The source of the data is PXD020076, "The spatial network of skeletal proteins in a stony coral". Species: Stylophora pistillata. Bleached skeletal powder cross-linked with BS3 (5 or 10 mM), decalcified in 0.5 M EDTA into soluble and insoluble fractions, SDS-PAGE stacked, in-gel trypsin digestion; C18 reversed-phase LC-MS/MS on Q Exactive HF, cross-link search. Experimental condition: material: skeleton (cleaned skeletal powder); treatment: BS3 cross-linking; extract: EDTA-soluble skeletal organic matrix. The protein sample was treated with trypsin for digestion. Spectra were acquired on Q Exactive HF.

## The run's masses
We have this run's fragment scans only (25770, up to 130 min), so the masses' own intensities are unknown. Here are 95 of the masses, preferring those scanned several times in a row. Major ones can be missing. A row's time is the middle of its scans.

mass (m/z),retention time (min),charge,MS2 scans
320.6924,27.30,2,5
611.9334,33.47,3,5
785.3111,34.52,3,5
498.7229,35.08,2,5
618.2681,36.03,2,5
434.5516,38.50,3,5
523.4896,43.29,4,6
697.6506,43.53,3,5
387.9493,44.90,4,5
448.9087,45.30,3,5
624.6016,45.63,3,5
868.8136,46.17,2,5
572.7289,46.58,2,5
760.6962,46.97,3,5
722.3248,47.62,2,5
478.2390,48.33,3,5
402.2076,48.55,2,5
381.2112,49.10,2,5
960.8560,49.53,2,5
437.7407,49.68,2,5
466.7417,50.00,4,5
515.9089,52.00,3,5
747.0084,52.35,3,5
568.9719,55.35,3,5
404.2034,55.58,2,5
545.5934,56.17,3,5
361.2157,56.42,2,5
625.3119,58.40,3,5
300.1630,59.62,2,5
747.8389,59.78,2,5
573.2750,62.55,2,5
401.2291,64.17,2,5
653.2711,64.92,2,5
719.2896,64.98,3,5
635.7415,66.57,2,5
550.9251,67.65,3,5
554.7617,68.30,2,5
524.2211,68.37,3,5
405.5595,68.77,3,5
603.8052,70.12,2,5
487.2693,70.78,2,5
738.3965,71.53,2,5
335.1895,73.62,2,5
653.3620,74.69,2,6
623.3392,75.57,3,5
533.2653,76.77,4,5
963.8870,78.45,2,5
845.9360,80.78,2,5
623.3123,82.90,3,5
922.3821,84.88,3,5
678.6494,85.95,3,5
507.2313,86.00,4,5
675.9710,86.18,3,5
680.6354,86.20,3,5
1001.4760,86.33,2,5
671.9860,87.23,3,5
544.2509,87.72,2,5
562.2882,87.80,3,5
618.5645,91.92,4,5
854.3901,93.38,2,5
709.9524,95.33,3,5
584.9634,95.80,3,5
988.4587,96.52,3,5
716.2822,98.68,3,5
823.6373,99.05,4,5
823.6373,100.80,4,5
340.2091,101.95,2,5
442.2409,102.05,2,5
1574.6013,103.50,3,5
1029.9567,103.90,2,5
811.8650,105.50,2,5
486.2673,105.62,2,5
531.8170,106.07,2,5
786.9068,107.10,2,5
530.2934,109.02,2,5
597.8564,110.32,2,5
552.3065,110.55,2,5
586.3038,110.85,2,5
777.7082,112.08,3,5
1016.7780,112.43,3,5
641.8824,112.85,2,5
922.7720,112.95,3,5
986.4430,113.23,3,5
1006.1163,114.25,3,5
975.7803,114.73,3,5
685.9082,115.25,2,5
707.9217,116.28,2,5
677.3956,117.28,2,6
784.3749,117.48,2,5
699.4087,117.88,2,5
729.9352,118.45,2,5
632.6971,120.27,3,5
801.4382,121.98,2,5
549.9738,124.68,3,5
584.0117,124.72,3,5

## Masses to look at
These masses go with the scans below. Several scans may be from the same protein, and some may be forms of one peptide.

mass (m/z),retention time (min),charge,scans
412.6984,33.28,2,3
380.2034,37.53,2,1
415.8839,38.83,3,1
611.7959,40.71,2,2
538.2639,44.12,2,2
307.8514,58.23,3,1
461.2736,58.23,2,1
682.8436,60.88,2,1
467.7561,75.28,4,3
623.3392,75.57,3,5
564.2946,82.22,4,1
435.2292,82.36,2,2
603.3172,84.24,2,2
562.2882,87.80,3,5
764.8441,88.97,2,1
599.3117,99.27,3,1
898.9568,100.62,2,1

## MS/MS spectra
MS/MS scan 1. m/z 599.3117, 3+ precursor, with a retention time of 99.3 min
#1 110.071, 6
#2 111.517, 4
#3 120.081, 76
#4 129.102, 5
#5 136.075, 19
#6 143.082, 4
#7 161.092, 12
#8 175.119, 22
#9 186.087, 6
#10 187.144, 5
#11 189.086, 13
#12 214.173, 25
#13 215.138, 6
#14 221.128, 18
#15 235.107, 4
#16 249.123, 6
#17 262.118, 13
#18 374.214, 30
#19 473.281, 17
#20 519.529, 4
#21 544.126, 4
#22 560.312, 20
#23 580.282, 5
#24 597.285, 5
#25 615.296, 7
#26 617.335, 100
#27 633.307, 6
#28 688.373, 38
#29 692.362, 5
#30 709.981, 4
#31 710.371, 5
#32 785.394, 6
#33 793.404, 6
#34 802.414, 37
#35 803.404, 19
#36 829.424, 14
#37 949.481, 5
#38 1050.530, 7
Best match: TSTTELLTFNAGSVAQR
Confidence in the match: 0.99
Could also be: none
From: Uncharacterized protein (AWC38_SpisGene19252, A0A2B4RH34)
Fragment ions: y1 +R (175.119), y3 +AQ (374.214), y4 +V (473.281), y5 +S (560.312), y6 +G (617.335), y7 +A (688.373), y8 +N (802.414), y9 +F (949.481), y10 +T (1050.530), b2 +TS (189.086), b6 (633.307), y8-NH3 (785.394), b6-H2O (615.296), b8-H2O (829.424), a2 (161.092), internal-NA (186.087), internal-LT-CO (187.144), internal-LT (215.138), internal-TF-CO (221.128), internal-TF (249.123), internal-FN (262.118), immonium F (120.081)

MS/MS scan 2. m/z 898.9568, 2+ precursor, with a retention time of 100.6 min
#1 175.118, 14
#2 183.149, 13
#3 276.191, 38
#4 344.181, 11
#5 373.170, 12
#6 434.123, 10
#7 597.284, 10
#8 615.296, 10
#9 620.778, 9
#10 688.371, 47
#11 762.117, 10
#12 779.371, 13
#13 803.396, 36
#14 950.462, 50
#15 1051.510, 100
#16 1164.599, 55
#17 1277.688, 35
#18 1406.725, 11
Relative to scan 1, this peptide measures about 0.99 Da heavier. The peaks in common include scan 1's y1 and y7. Shifted by that mass: that scan's y8 to 803.396, y9 to 950.462, y10 to 1051.510.
Best match: TSTTELLTFN(deam)AGSVAQR
Confidence in the match: 0.98
Could also be: none
From: Uncharacterized protein (AWC38_SpisGene19252, A0A2B4RH34)
Fragment ions: y1 +R (175.118), y7 (688.371), y8 +N(deam) (803.396), y9 +F (950.462), y10 +T (1051.510), y11 +L (1164.599), y12 +L (1277.688), y13 +E (1406.725), b4-H2O (373.170), b6-H2O (615.296), internal-TEL (344.181)

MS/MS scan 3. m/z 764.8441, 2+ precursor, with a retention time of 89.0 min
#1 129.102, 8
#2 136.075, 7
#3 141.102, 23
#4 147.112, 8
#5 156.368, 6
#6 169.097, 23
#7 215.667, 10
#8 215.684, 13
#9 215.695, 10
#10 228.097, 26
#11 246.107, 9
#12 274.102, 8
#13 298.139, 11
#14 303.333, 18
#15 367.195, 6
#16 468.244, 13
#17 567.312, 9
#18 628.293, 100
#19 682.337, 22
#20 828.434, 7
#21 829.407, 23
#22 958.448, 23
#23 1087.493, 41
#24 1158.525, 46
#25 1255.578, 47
Best match: DGTPAEEFN(deam)VTGYK
Confidence in the match: 0.99
Could also be: none
From: Neural cell adhesion molecule 1 (Ncam1, A0A2B4RIX6)
Fragment ions: y1 +K (147.112), y3 +GY (367.195), y4 +T (468.244), y5 +V (567.312), y6 +N(deam) (682.337), y7 +F (829.407), y8 +E (958.448), y9 +E (1087.493), y10 +A (1158.525), y11 +P (1255.578), y11^2 (628.293), b3 +DGT (274.102), y1-H2O (129.102), a3 (246.107), internal-PA-CO (141.102), internal-PA (169.097), internal-PAE (298.139), immonium Y (136.075)

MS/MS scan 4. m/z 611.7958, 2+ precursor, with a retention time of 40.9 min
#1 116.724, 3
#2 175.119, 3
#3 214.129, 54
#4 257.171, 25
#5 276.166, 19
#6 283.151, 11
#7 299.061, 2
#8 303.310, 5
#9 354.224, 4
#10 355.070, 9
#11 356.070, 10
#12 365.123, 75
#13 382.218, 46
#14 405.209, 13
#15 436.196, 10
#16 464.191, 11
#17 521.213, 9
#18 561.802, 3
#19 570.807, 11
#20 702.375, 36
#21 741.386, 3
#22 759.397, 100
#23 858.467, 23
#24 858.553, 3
Best match: RGC(triox)VGPTVETR
Confidence in the match: 0.85
Could also be: none
From: Thrombospondin-like protein (M1TA62)
Fragment ions: y1 +R (175.119), y2 +T (276.166), y3 +E (405.209), y6 +PTV (702.375), y7 +G (759.397), y8 +V (858.467), b2 +RG (214.129), b3 +C(triox) (365.123), b4 +V (464.191), b5 +G (521.213), y7-H2O (741.386), a4 (436.196)

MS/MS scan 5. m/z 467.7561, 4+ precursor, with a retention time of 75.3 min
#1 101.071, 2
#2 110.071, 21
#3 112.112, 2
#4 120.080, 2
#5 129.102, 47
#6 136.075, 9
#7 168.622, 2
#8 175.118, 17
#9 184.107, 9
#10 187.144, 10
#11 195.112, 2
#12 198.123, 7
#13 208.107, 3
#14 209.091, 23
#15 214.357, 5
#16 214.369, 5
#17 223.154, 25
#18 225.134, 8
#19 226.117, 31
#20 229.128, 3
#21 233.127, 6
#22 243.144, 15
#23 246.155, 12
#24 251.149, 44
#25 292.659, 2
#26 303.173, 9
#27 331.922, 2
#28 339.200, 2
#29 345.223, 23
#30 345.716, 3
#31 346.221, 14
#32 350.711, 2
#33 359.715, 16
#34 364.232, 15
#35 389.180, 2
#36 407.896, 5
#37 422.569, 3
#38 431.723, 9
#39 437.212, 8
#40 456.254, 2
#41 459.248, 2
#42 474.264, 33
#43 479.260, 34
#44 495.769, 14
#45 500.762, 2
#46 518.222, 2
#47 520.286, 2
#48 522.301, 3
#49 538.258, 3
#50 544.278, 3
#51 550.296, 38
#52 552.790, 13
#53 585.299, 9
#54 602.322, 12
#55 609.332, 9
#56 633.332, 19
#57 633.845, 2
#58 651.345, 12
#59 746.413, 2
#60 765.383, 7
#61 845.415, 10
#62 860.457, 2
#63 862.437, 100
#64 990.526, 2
Best match: HLIN(deam)ATLNKPYQEVAR
Confidence in the match: 0.99
Could also be: none
From: Thrombospondin-like protein (M1TA62)
Fragment ions: y1 +R (175.118), y2 +A (246.155), y3 +V (345.223), y4 +E (474.264), y5 +Q (602.322), y6 +Y (765.383), y7 +P (862.437), y7^2 (431.723), y8 +K (990.526), y8^2 (495.769), y9^2 +N (552.790), y10^2 +L (609.332), b2 +HL (251.149), b3 +I (364.232), b4 +N(deam) (479.260), b5 +A (550.296), b6 +T (651.345), b11^2 (633.845), y2-NH3 (229.128), y4-H2O (456.254), y5-NH3 (585.299), y5-H2O^2 (292.659), y7-NH3 (845.415), y9-NH3^2 (544.278), b3-H2O (346.221), b6-H2O (633.332), b7-H2O (746.413), b8-H2O (860.457), a2 (223.154), a5 (522.301), internal-NK (243.144), internal-PYQ (389.180), internal-PYQE (518.222), immonium Q (101.071), immonium H (110.071), immonium Y (136.075)

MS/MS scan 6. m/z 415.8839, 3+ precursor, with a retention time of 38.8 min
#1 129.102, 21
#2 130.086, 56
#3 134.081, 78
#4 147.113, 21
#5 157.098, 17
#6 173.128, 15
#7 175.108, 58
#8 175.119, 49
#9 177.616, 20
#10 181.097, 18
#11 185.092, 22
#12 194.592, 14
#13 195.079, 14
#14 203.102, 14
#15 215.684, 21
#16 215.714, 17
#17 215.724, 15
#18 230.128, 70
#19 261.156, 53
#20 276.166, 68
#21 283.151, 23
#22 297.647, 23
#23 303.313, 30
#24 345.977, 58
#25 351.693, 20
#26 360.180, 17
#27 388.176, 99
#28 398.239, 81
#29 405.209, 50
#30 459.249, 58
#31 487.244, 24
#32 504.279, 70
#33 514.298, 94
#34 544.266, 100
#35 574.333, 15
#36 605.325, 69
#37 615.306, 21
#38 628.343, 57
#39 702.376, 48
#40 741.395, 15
Relative to scan 4, this peptide measures about 23.05 Da heavier. Recurring here: scan 4's y1, y2, y3 and y6. Moved by the same mass: that scan's b3 to 388.176, b4 to 487.244, b5 to 544.266.
Best match: R(me)GC(cam)VGPTVETR
Confidence in the match: 0.90
Could also be: none
From: Thrombospondin-like protein (M1TA62)
Fragment ions: y1 +R (175.119), y2 +T (276.166), y3 +E (405.209), y4 +V (504.279), y5 +T (605.325), y6 +P (702.376), y6^2 (351.693), b3 +R(me)GC(cam) (388.176), b3^2 (194.592), b4 +V (487.244), b5 +G (544.266), y7-H2O (741.395), a3 (360.180), a4 (459.249)

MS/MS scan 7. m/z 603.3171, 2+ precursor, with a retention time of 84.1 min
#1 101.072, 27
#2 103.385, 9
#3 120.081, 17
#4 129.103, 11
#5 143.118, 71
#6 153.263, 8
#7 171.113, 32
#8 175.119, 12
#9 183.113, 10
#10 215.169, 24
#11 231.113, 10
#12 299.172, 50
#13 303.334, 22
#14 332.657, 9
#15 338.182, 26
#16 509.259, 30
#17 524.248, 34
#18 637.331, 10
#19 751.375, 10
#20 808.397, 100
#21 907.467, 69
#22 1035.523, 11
Best match: GIQVGNLGEYR
Confidence in the match: 0.99
Could also be: none
From: Hemicentin-1 (HMCN1, A0A2B4S520)
Fragment ions: y1 +R (175.119), y2 +Y (338.182), y4 +GE (524.248), y5 +L (637.331), y6 +N (751.375), y7 +G (808.397), y8 +V (907.467), y9 +Q (1035.523), b2 +GI (171.113), b3 +Q (299.172), y9-H2O^2 (509.259), a2 (143.118), immonium Q (101.072)

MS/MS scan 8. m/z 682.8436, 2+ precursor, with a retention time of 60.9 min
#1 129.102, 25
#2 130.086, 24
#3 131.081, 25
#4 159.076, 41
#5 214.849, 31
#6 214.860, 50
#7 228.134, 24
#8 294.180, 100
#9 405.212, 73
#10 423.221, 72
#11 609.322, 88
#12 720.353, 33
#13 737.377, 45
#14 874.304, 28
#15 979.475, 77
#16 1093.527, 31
Best match: SALNNQQSVEFK
Confidence in the match: 0.99
Could also be: none
From: Neural cell adhesion molecule 1 (Ncam1, A0A2B4RIX6)
Fragment ions: y2 +FK (294.180), y3 +E (423.221), y5 +SV (609.322), y6 +Q (737.377), y8 +NQ (979.475), y9 +N (1093.527), b2 +SA (159.076), y1-H2O (129.102), y1-NH3 (130.086), y3-H2O (405.212), y6-NH3 (720.353), a2 (131.081), internal-LN (228.134)

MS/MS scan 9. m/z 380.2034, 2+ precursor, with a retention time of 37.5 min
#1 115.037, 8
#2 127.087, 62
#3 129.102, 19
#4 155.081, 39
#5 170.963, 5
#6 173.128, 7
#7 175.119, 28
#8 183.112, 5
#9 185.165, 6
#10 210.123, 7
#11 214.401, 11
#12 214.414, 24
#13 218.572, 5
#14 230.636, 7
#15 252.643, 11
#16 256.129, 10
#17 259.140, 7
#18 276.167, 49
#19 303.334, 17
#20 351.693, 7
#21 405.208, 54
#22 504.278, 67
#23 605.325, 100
Against scan 4, this peptide measures about 463.18 Da lighter. Shared peaks include that scan's y1, y2 and y3.
Best match: GPTVETR
Confidence in the match: 0.99
Could also be: none
From: Thrombospondin-like protein (M1TA62)
Fragment ions: y1 +R (175.119), y2 +T (276.167), y3 +E (405.208), y4 +V (504.278), y4^2 (252.643), y5 +T (605.325), y6^2 +P (351.693), b2 +GP (155.081), b3 +T (256.129), y2-NH3 (259.140), a2 (127.087)

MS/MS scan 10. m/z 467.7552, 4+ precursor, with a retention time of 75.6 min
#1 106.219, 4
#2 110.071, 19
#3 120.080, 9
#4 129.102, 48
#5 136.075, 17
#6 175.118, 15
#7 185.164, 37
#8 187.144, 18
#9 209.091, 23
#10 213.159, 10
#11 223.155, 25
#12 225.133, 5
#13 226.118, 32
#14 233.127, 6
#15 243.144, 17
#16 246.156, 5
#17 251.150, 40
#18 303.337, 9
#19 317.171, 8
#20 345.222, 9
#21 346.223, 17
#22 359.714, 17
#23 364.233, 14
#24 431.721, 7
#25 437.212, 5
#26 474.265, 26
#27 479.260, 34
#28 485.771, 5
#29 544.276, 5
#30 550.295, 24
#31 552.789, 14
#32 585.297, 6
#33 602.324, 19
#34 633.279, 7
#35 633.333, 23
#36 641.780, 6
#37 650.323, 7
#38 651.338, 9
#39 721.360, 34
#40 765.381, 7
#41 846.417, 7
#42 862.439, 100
Same precursor as scan 5 and at about the same time. Shared peaks include that scan's y2, y3, y4, y5, y6, y7, y7^2 and y9^2.
Best match: HLIN(deam)ATLNKPYQEVAR
Confidence in the match: 0.99
Could also be: none
From: Thrombospondin-like protein (M1TA62)
Fragment ions: y1 +R (175.118), y2 +A (246.156), y3 +V (345.222), y4 +E (474.265), y5 +Q (602.324), y6 +Y (765.381), y7 +P (862.439), y7^2 (431.721), y9^2 +NK (552.789), b2 +HL (251.150), b3 +I (364.233), b4 +N(deam) (479.260), b5 +A (550.295), b6 +T (651.338), y5-NH3 (585.297), y9-NH3^2 (544.276), b3-H2O (346.223), b6-H2O (633.333), b6-H2O^2 (317.171), a2 (223.155), internal-NK (243.144), immonium H (110.071), immonium Y (136.075)

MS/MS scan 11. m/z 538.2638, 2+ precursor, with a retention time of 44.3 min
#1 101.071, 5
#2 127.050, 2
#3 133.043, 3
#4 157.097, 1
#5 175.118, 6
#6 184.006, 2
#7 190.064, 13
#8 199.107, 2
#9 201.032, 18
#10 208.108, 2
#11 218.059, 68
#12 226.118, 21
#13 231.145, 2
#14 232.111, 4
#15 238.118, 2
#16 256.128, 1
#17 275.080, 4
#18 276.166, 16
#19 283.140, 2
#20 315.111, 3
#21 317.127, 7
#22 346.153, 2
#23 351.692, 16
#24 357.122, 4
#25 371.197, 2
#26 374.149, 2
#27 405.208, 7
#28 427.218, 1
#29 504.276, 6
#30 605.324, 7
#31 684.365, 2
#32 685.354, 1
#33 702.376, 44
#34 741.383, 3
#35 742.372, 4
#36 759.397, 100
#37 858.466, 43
Relative to scan 9, the neutral mass is about 316.12 Da heavier. Recurring here: that scan's y1, y2, y3, y4, y5 and y6^2.
Best match: GC(cam)VGPTVETR
Confidence in the match: 0.99
Could also be: none
From: Thrombospondin-like protein (M1TA62)
Fragment ions: y1 +R (175.118), y2 +T (276.166), y3 +E (405.208), y4 +V (504.276), y5 +T (605.324), y6 +P (702.376), y6^2 (351.692), y7 +G (759.397), y8 +V (858.466), b2 +GC(cam) (218.059), b3 +V (317.127), b4 +G (374.149), y6-H2O (684.365), y6-NH3 (685.354), y7-H2O (741.383), y7-NH3 (742.372), y7-H2O^2 (371.197), a2 (190.064), a4 (346.153), internal-VG (157.097), internal-PT (199.107), internal-GPT-H2O (238.118), internal-GPT (256.128), internal-PTVE (427.218), immonium C(cam) (133.043)

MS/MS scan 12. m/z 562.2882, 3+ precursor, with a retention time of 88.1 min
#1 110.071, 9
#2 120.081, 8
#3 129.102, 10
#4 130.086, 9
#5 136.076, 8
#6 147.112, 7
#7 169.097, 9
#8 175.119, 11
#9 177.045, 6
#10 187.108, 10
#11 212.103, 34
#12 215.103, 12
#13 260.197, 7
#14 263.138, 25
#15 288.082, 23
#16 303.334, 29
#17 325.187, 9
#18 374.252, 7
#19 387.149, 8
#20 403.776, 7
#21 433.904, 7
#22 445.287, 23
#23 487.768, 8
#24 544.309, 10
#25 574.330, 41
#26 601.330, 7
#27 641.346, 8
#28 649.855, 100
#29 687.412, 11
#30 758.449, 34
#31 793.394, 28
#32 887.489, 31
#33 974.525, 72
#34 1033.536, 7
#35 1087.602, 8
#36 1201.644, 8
Best match: VDGN(deam)PNLSAALEEAKR
Confidence in the match: 0.90
Could also be: none
From: Thrombospondin-like protein (M1TA62)
Fragment ions: y1 +R (175.119), y3 +AK (374.252), y8 (887.489), y9 +S (974.525), y9^2 (487.768), y10 +L (1087.602), y10^2 (544.309), y11 +N (1201.644), y11^2 (601.330), y12^2 +P (649.855), y15^2 +DGN(deam) (793.394), b2 +VD (215.103), b4 +GN(deam) (387.149), y12-NH3^2 (641.346), a2 (187.108), internal-PN (212.103), internal-DGN(deam) (288.082), internal-PNL (325.187)

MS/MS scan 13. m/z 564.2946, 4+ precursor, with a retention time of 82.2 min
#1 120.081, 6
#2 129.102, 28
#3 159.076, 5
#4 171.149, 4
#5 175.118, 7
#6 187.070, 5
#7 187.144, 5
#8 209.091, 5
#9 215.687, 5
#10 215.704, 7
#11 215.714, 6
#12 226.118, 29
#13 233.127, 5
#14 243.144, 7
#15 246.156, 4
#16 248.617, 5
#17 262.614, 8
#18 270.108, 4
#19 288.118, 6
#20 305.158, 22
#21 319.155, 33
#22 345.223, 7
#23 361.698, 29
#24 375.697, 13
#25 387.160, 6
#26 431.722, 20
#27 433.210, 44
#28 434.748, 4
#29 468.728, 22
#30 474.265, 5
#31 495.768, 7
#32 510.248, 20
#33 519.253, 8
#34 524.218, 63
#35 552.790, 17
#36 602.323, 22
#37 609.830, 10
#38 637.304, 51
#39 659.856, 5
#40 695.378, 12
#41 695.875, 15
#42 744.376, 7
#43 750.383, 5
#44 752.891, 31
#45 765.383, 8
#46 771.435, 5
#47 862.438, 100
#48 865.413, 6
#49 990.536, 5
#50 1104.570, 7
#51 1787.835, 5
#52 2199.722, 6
Against scan 5, the neutral mass is about 386.15 Da heavier. Recurring here: scan 5's y4, y5, y6, y7, y7^2, y8, y8^2 and y9^2. Shifted by that mass: that scan's b2 to 637.304 (b5 here), b3 to 750.383 (b6 here), b4 to 865.413 (b7 here).
Best match: DDRHLIN(deam)ATLNKPYQEVAR
Confidence in the match: 0.99
Could also be: none
From: Thrombospondin-like protein (M1TA62)
Fragment ions: y1 +R (175.118), y2 +A (246.156), y3 +V (345.223), y4 +E (474.265), y5 +Q (602.323), y6 +Y (765.383), y7 +P (862.438), y7^2 (431.722), y8 +K (990.536), y8^2 (495.768), y9 +N (1104.570), y9^2 (552.790), y11^2 +TL (659.856), y12^2 +A (695.378), y13^2 +N(deam) (752.891), b3 +DDR (387.160), b4 +H (524.218), b4^2 (262.614), b5 +L (637.304), b5^2 (319.155), b6 +I (750.383), b6^2 (375.697), b7 +N(deam) (865.413), b7^2 (433.210), b8^2 +A (468.728), b9^2 +T (519.253), y13-NH3^2 (744.376), b9-H2O^2 (510.248), internal-N(deam)A-CO (159.076), internal-N(deam)A (187.070), internal-NK (243.144), internal-N(deam)AT-H2O (270.108), internal-N(deam)AT (288.118), y12^2 13C (695.875)

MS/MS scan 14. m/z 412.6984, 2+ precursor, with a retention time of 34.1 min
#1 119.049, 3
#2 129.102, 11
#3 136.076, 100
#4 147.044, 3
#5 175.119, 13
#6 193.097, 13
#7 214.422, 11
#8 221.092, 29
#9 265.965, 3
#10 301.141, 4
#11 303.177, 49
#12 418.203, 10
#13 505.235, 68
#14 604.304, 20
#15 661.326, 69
Best match: YGVSDGAR
Confidence in the match: 0.99
Could also be: none
From: Uncharacterized protein (AWC38_SpisGene19252, A0A2B4RH34)
Fragment ions: y1 +R (175.119), y3 +GA (303.177), y4 +D (418.203), y5 +S (505.235), y6 +V (604.304), y7 +G (661.326), b2 +YG (221.092), a2 (193.097), immonium Y (136.076)

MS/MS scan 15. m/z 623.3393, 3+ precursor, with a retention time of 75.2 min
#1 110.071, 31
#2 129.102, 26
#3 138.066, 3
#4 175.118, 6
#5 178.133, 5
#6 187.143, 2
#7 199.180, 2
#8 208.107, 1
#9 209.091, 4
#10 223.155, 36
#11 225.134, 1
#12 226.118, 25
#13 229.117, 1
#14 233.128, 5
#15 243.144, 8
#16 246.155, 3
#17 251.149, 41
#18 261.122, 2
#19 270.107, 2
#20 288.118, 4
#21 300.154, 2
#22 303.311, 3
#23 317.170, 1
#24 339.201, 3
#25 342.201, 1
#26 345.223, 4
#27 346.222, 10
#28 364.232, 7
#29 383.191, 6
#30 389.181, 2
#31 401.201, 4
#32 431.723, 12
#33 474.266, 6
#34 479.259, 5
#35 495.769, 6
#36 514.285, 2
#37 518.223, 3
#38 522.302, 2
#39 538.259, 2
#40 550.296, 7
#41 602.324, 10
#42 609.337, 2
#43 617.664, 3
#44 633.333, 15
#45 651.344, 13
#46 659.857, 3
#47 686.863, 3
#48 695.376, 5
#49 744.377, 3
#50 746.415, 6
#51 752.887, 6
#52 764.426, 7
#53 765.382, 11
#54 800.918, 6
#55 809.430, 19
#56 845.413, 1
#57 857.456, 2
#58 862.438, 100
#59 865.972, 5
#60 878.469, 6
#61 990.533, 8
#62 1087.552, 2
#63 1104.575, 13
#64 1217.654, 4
Same neutral mass as scan 5, in a different charge state and at about the same time. Shared peaks include scan 5's y4, y5, y6, y7, y7^2, y8, y8^2 and y10^2.
Best match: HLIN(deam)ATLNKPYQEVAR
Confidence in the match: 0.99
Could also be: none
From: Thrombospondin-like protein (M1TA62)
Fragment ions: y1 +R (175.118), y2 +A (246.155), y3 +V (345.223), y4 +E (474.266), y5 +Q (602.324), y6 +Y (765.382), y7 +P (862.438), y7^2 (431.723), y8 +K (990.533), y8^2 (495.769), y9 +N (1104.575), y10 +L (1217.654), y10^2 (609.337), y11^2 +T (659.857), y12^2 +A (695.376), y13^2 +N(deam) (752.887), y14^2 +I (809.430), y15^2 +L (865.972), b2 +HL (251.149), b3 +I (364.232), b4 +N(deam) (479.259), b5 +A (550.296), b6 +T (651.344), b7 +L (764.426), b8 +N (878.469), y7-NH3 (845.413), y9-NH3 (1087.552), y12-NH3^2 (686.863), y13-NH3^2 (744.377), y14-NH3^2 (800.918), y15-NH3^2 (857.456), b3-H2O (346.222), b6-H2O (633.333), b6-H2O^2 (317.170), b7-H2O (746.415), a2 (223.155), a5 (522.302), precursor-NH3^3 (617.664), internal-IN(deam) (229.117), internal-PY-CO (233.128), internal-NK (243.144), internal-PY (261.122), internal-N(deam)AT-H2O (270.107), internal-N(deam)AT (288.118), internal-IN(deam)A (300.154), internal-LIN(deam) (342.201), internal-PYQ (389.181), internal-IN(deam)AT (401.201), internal-PYQE (518.223), immonium H (110.071)

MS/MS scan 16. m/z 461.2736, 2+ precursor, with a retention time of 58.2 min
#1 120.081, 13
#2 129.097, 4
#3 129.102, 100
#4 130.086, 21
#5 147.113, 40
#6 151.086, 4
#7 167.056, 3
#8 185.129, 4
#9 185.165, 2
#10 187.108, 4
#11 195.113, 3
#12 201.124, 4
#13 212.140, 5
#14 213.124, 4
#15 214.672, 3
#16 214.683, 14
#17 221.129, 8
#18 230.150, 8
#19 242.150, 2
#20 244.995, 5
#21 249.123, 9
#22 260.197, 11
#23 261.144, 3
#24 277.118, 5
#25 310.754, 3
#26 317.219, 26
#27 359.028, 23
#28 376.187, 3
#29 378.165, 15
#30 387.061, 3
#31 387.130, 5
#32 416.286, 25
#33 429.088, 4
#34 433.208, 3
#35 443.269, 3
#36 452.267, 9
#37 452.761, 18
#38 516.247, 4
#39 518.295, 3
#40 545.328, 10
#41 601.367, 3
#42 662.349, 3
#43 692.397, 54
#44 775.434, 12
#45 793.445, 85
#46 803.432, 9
Best match: KTFEVGLK
Confidence in the match: 0.99
Could also be: none
From: Hemicentin-1 (HMCN1, A0A2B4S520)
Fragment ions: y1 +K (147.113), y2 +L (260.197), y3 +G (317.219), y4 +V (416.286), y5 +E (545.328), y6 +F (692.397), y7 +T (793.445), b2 +KT (230.150), b6 (662.349), b7 +L (775.434), y1-H2O (129.102), y1-NH3 (130.086), b2-H2O (212.140), b2-NH3 (213.124), precursor-H2O^2 (452.267), precursor-NH3^2 (452.761), internal-TF-CO (221.129), internal-TF (249.123), internal-FE (277.118), internal-FEV (376.187), internal-TFE (378.165), internal-FEVG (433.208), immonium F (120.081)

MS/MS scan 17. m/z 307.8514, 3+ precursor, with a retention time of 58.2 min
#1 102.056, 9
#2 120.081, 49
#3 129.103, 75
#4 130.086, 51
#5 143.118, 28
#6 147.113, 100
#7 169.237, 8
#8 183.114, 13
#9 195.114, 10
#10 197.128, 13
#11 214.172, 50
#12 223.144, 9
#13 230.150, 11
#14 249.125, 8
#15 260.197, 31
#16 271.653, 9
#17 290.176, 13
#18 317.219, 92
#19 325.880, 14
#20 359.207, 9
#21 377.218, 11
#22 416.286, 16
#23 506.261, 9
Same neutral mass as scan 16, at another charge and at about the same time. Shared peaks include that scan's b2, y1, y2, y3 and y4.
Best match: KTFEVGLK
Confidence in the match: 0.99
Could also be: none
From: Hemicentin-1 (HMCN1, A0A2B4S520)
Fragment ions: y1 +K (147.113), y2 +L (260.197), y3 +G (317.219), y4 +V (416.286), b2 +KT (230.150), b3 +F (377.218), b4 +E (506.261), y1-H2O (129.103), y1-NH3 (130.086), b3-H2O (359.207), internal-TF (249.125), immonium E (102.056), immonium F (120.081)

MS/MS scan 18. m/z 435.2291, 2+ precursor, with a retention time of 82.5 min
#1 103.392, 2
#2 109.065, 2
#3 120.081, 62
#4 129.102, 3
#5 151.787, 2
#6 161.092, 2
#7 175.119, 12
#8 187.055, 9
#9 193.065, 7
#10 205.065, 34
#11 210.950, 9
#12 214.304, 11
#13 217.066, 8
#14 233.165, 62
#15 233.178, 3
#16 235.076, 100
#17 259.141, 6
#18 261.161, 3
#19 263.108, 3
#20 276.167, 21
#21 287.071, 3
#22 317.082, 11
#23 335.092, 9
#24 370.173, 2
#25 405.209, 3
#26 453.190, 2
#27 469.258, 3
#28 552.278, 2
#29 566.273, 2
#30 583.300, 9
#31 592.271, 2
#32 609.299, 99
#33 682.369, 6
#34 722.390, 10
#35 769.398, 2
Best match: FIGFQ(deam)TR
Confidence in the match: 0.99
Could also be: none
From: Uncharacterized protein (AWC38_SpisGene19252, A0A2B4RH34)
Fragment ions: y1 +R (175.119), y2 +T (276.167), y3 +Q(deam) (405.209), y4 +F (552.278), y5 +G (609.299), y6 +I (722.390), b2 +FI (261.161), y2-NH3 (259.141), y5-NH3 (592.271), a2 (233.165), immonium F (120.081)

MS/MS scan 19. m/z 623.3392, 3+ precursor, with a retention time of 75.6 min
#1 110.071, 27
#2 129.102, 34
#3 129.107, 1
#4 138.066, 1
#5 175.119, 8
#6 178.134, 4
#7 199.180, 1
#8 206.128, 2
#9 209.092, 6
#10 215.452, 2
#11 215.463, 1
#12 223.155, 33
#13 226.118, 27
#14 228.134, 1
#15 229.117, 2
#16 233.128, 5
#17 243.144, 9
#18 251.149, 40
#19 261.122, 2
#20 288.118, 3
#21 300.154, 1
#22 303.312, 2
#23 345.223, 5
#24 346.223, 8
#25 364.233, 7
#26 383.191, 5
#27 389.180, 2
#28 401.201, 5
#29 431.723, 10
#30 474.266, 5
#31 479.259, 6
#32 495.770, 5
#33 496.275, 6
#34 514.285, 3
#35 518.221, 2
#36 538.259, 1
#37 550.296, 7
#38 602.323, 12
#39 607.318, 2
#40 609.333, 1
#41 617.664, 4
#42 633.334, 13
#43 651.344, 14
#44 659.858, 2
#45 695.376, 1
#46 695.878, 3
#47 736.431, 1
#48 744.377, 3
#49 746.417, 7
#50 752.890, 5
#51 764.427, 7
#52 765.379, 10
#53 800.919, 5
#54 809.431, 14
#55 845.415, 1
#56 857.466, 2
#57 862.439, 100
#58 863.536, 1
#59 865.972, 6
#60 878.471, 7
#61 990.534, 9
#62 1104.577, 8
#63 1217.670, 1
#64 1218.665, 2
Same precursor as scan 15 and at about the same time. Shared peaks include that scan's y9, y10, y10^2, y11^2, y12^2, y13^2, y14^2 and y15^2.
Best match: HLIN(deam)ATLNKPYQEVAR
Confidence in the match: 0.99
Could also be: none
From: Thrombospondin-like protein (M1TA62)
Fragment ions: y1 +R (175.119), y3 +VA (345.223), y4 +E (474.266), y5 +Q (602.323), y7 +PY (862.439), y7^2 (431.723), y8 +K (990.534), y8^2 (495.770), y9 +N (1104.577), y10 +L (1217.670), y10^2 (609.333), y11^2 +T (659.858), y12^2 +A (695.376), y13^2 +N(deam) (752.890), y14^2 +I (809.431), y15^2 +L (865.972), b2 +HL (251.149), b3 +I (364.233), b4 +N(deam) (479.259), b5 +A (550.296), b6 +T (651.344), b7 +L (764.427), b8 +N (878.471), y7-NH3 (845.415), y13-NH3^2 (744.377), y14-NH3^2 (800.919), y15-NH3^2 (857.466), b3-H2O (346.223), b6-H2O (633.334), b7-H2O (746.417), a2 (223.155), a7 (736.431), precursor-NH3^3 (617.664), internal-LN (228.134), internal-IN(deam) (229.117), internal-PY-CO (233.128), internal-NK (243.144), internal-PY (261.122), internal-N(deam)AT (288.118), internal-IN(deam)A (300.154), internal-PYQ (389.180), internal-IN(deam)AT (401.201), internal-PYQE (518.221), immonium H (110.071), y8^2 13C (496.275)

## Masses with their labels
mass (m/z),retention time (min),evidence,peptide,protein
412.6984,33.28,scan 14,YGVSDGAR,Uncharacterized protein (A0A2B4RH34)
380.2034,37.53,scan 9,GPTVETR,Thrombospondin-like protein (M1TA62)
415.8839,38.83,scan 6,R(me)GC(cam)VGPTVETR,Thrombospondin-like protein (M1TA62)
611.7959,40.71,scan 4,RGC(triox)VGPTVETR,Thrombospondin-like protein (M1TA62)
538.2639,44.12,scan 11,GC(cam)VGPTVETR,Thrombospondin-like protein (M1TA62)
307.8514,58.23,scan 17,KTFEVGLK,HMCN1
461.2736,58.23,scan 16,KTFEVGLK,HMCN1
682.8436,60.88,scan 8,SALNNQQSVEFK,Ncam1
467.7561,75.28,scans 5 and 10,HLIN(deam)ATLNKPYQEVAR,Thrombospondin-like protein (M1TA62)
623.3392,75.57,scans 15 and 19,HLIN(deam)ATLNKPYQEVAR,Thrombospondin-like protein (M1TA62)
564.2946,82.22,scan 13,DDRHLIN(deam)ATLNKPYQEVAR,Thrombospondin-like protein (M1TA62)
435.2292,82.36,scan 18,FIGFQ(deam)TR,Uncharacterized protein (A0A2B4RH34)
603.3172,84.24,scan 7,GIQVGNLGEYR,HMCN1
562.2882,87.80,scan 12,VDGN(deam)PNLSAALEEAKR,Thrombospondin-like protein (M1TA62)
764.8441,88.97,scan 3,DGTPAEEFN(deam)VTGYK,Ncam1
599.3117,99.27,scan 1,TSTTELLTFNAGSVAQR,Uncharacterized protein (A0A2B4RH34)
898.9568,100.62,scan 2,TSTTELLTFN(deam)AGSVAQR,Uncharacterized protein (A0A2B4RH34)

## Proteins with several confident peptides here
- Scans 1, 2, 14 and 18: 3 peptides of Uncharacterized protein (AWC38_SpisGene19252, A0A2B4RH34). These scans cover residues 44-60 and 101-115 of its 222 residues.
- Scans 3 and 8: 2 peptides of Neural cell adhesion molecule 1 (Ncam1, A0A2B4RIX6). These scans cover residues 198-211 and 459-470 of its 709 residues.
- Scans 4, 5, 6, 9, 10, 11, 12, 13, 15 and 19: 6 peptides of Thrombospondin-like protein (M1TA62). These scans cover residues 62-77, 141-159 and 207-217 of its 279 residues.
- Scans 7, 16 and 17: 2 peptides of Hemicentin-1 (HMCN1, A0A2B4S520). These scans cover residues 1441-1451 and 1512-1519 of its 1635 residues.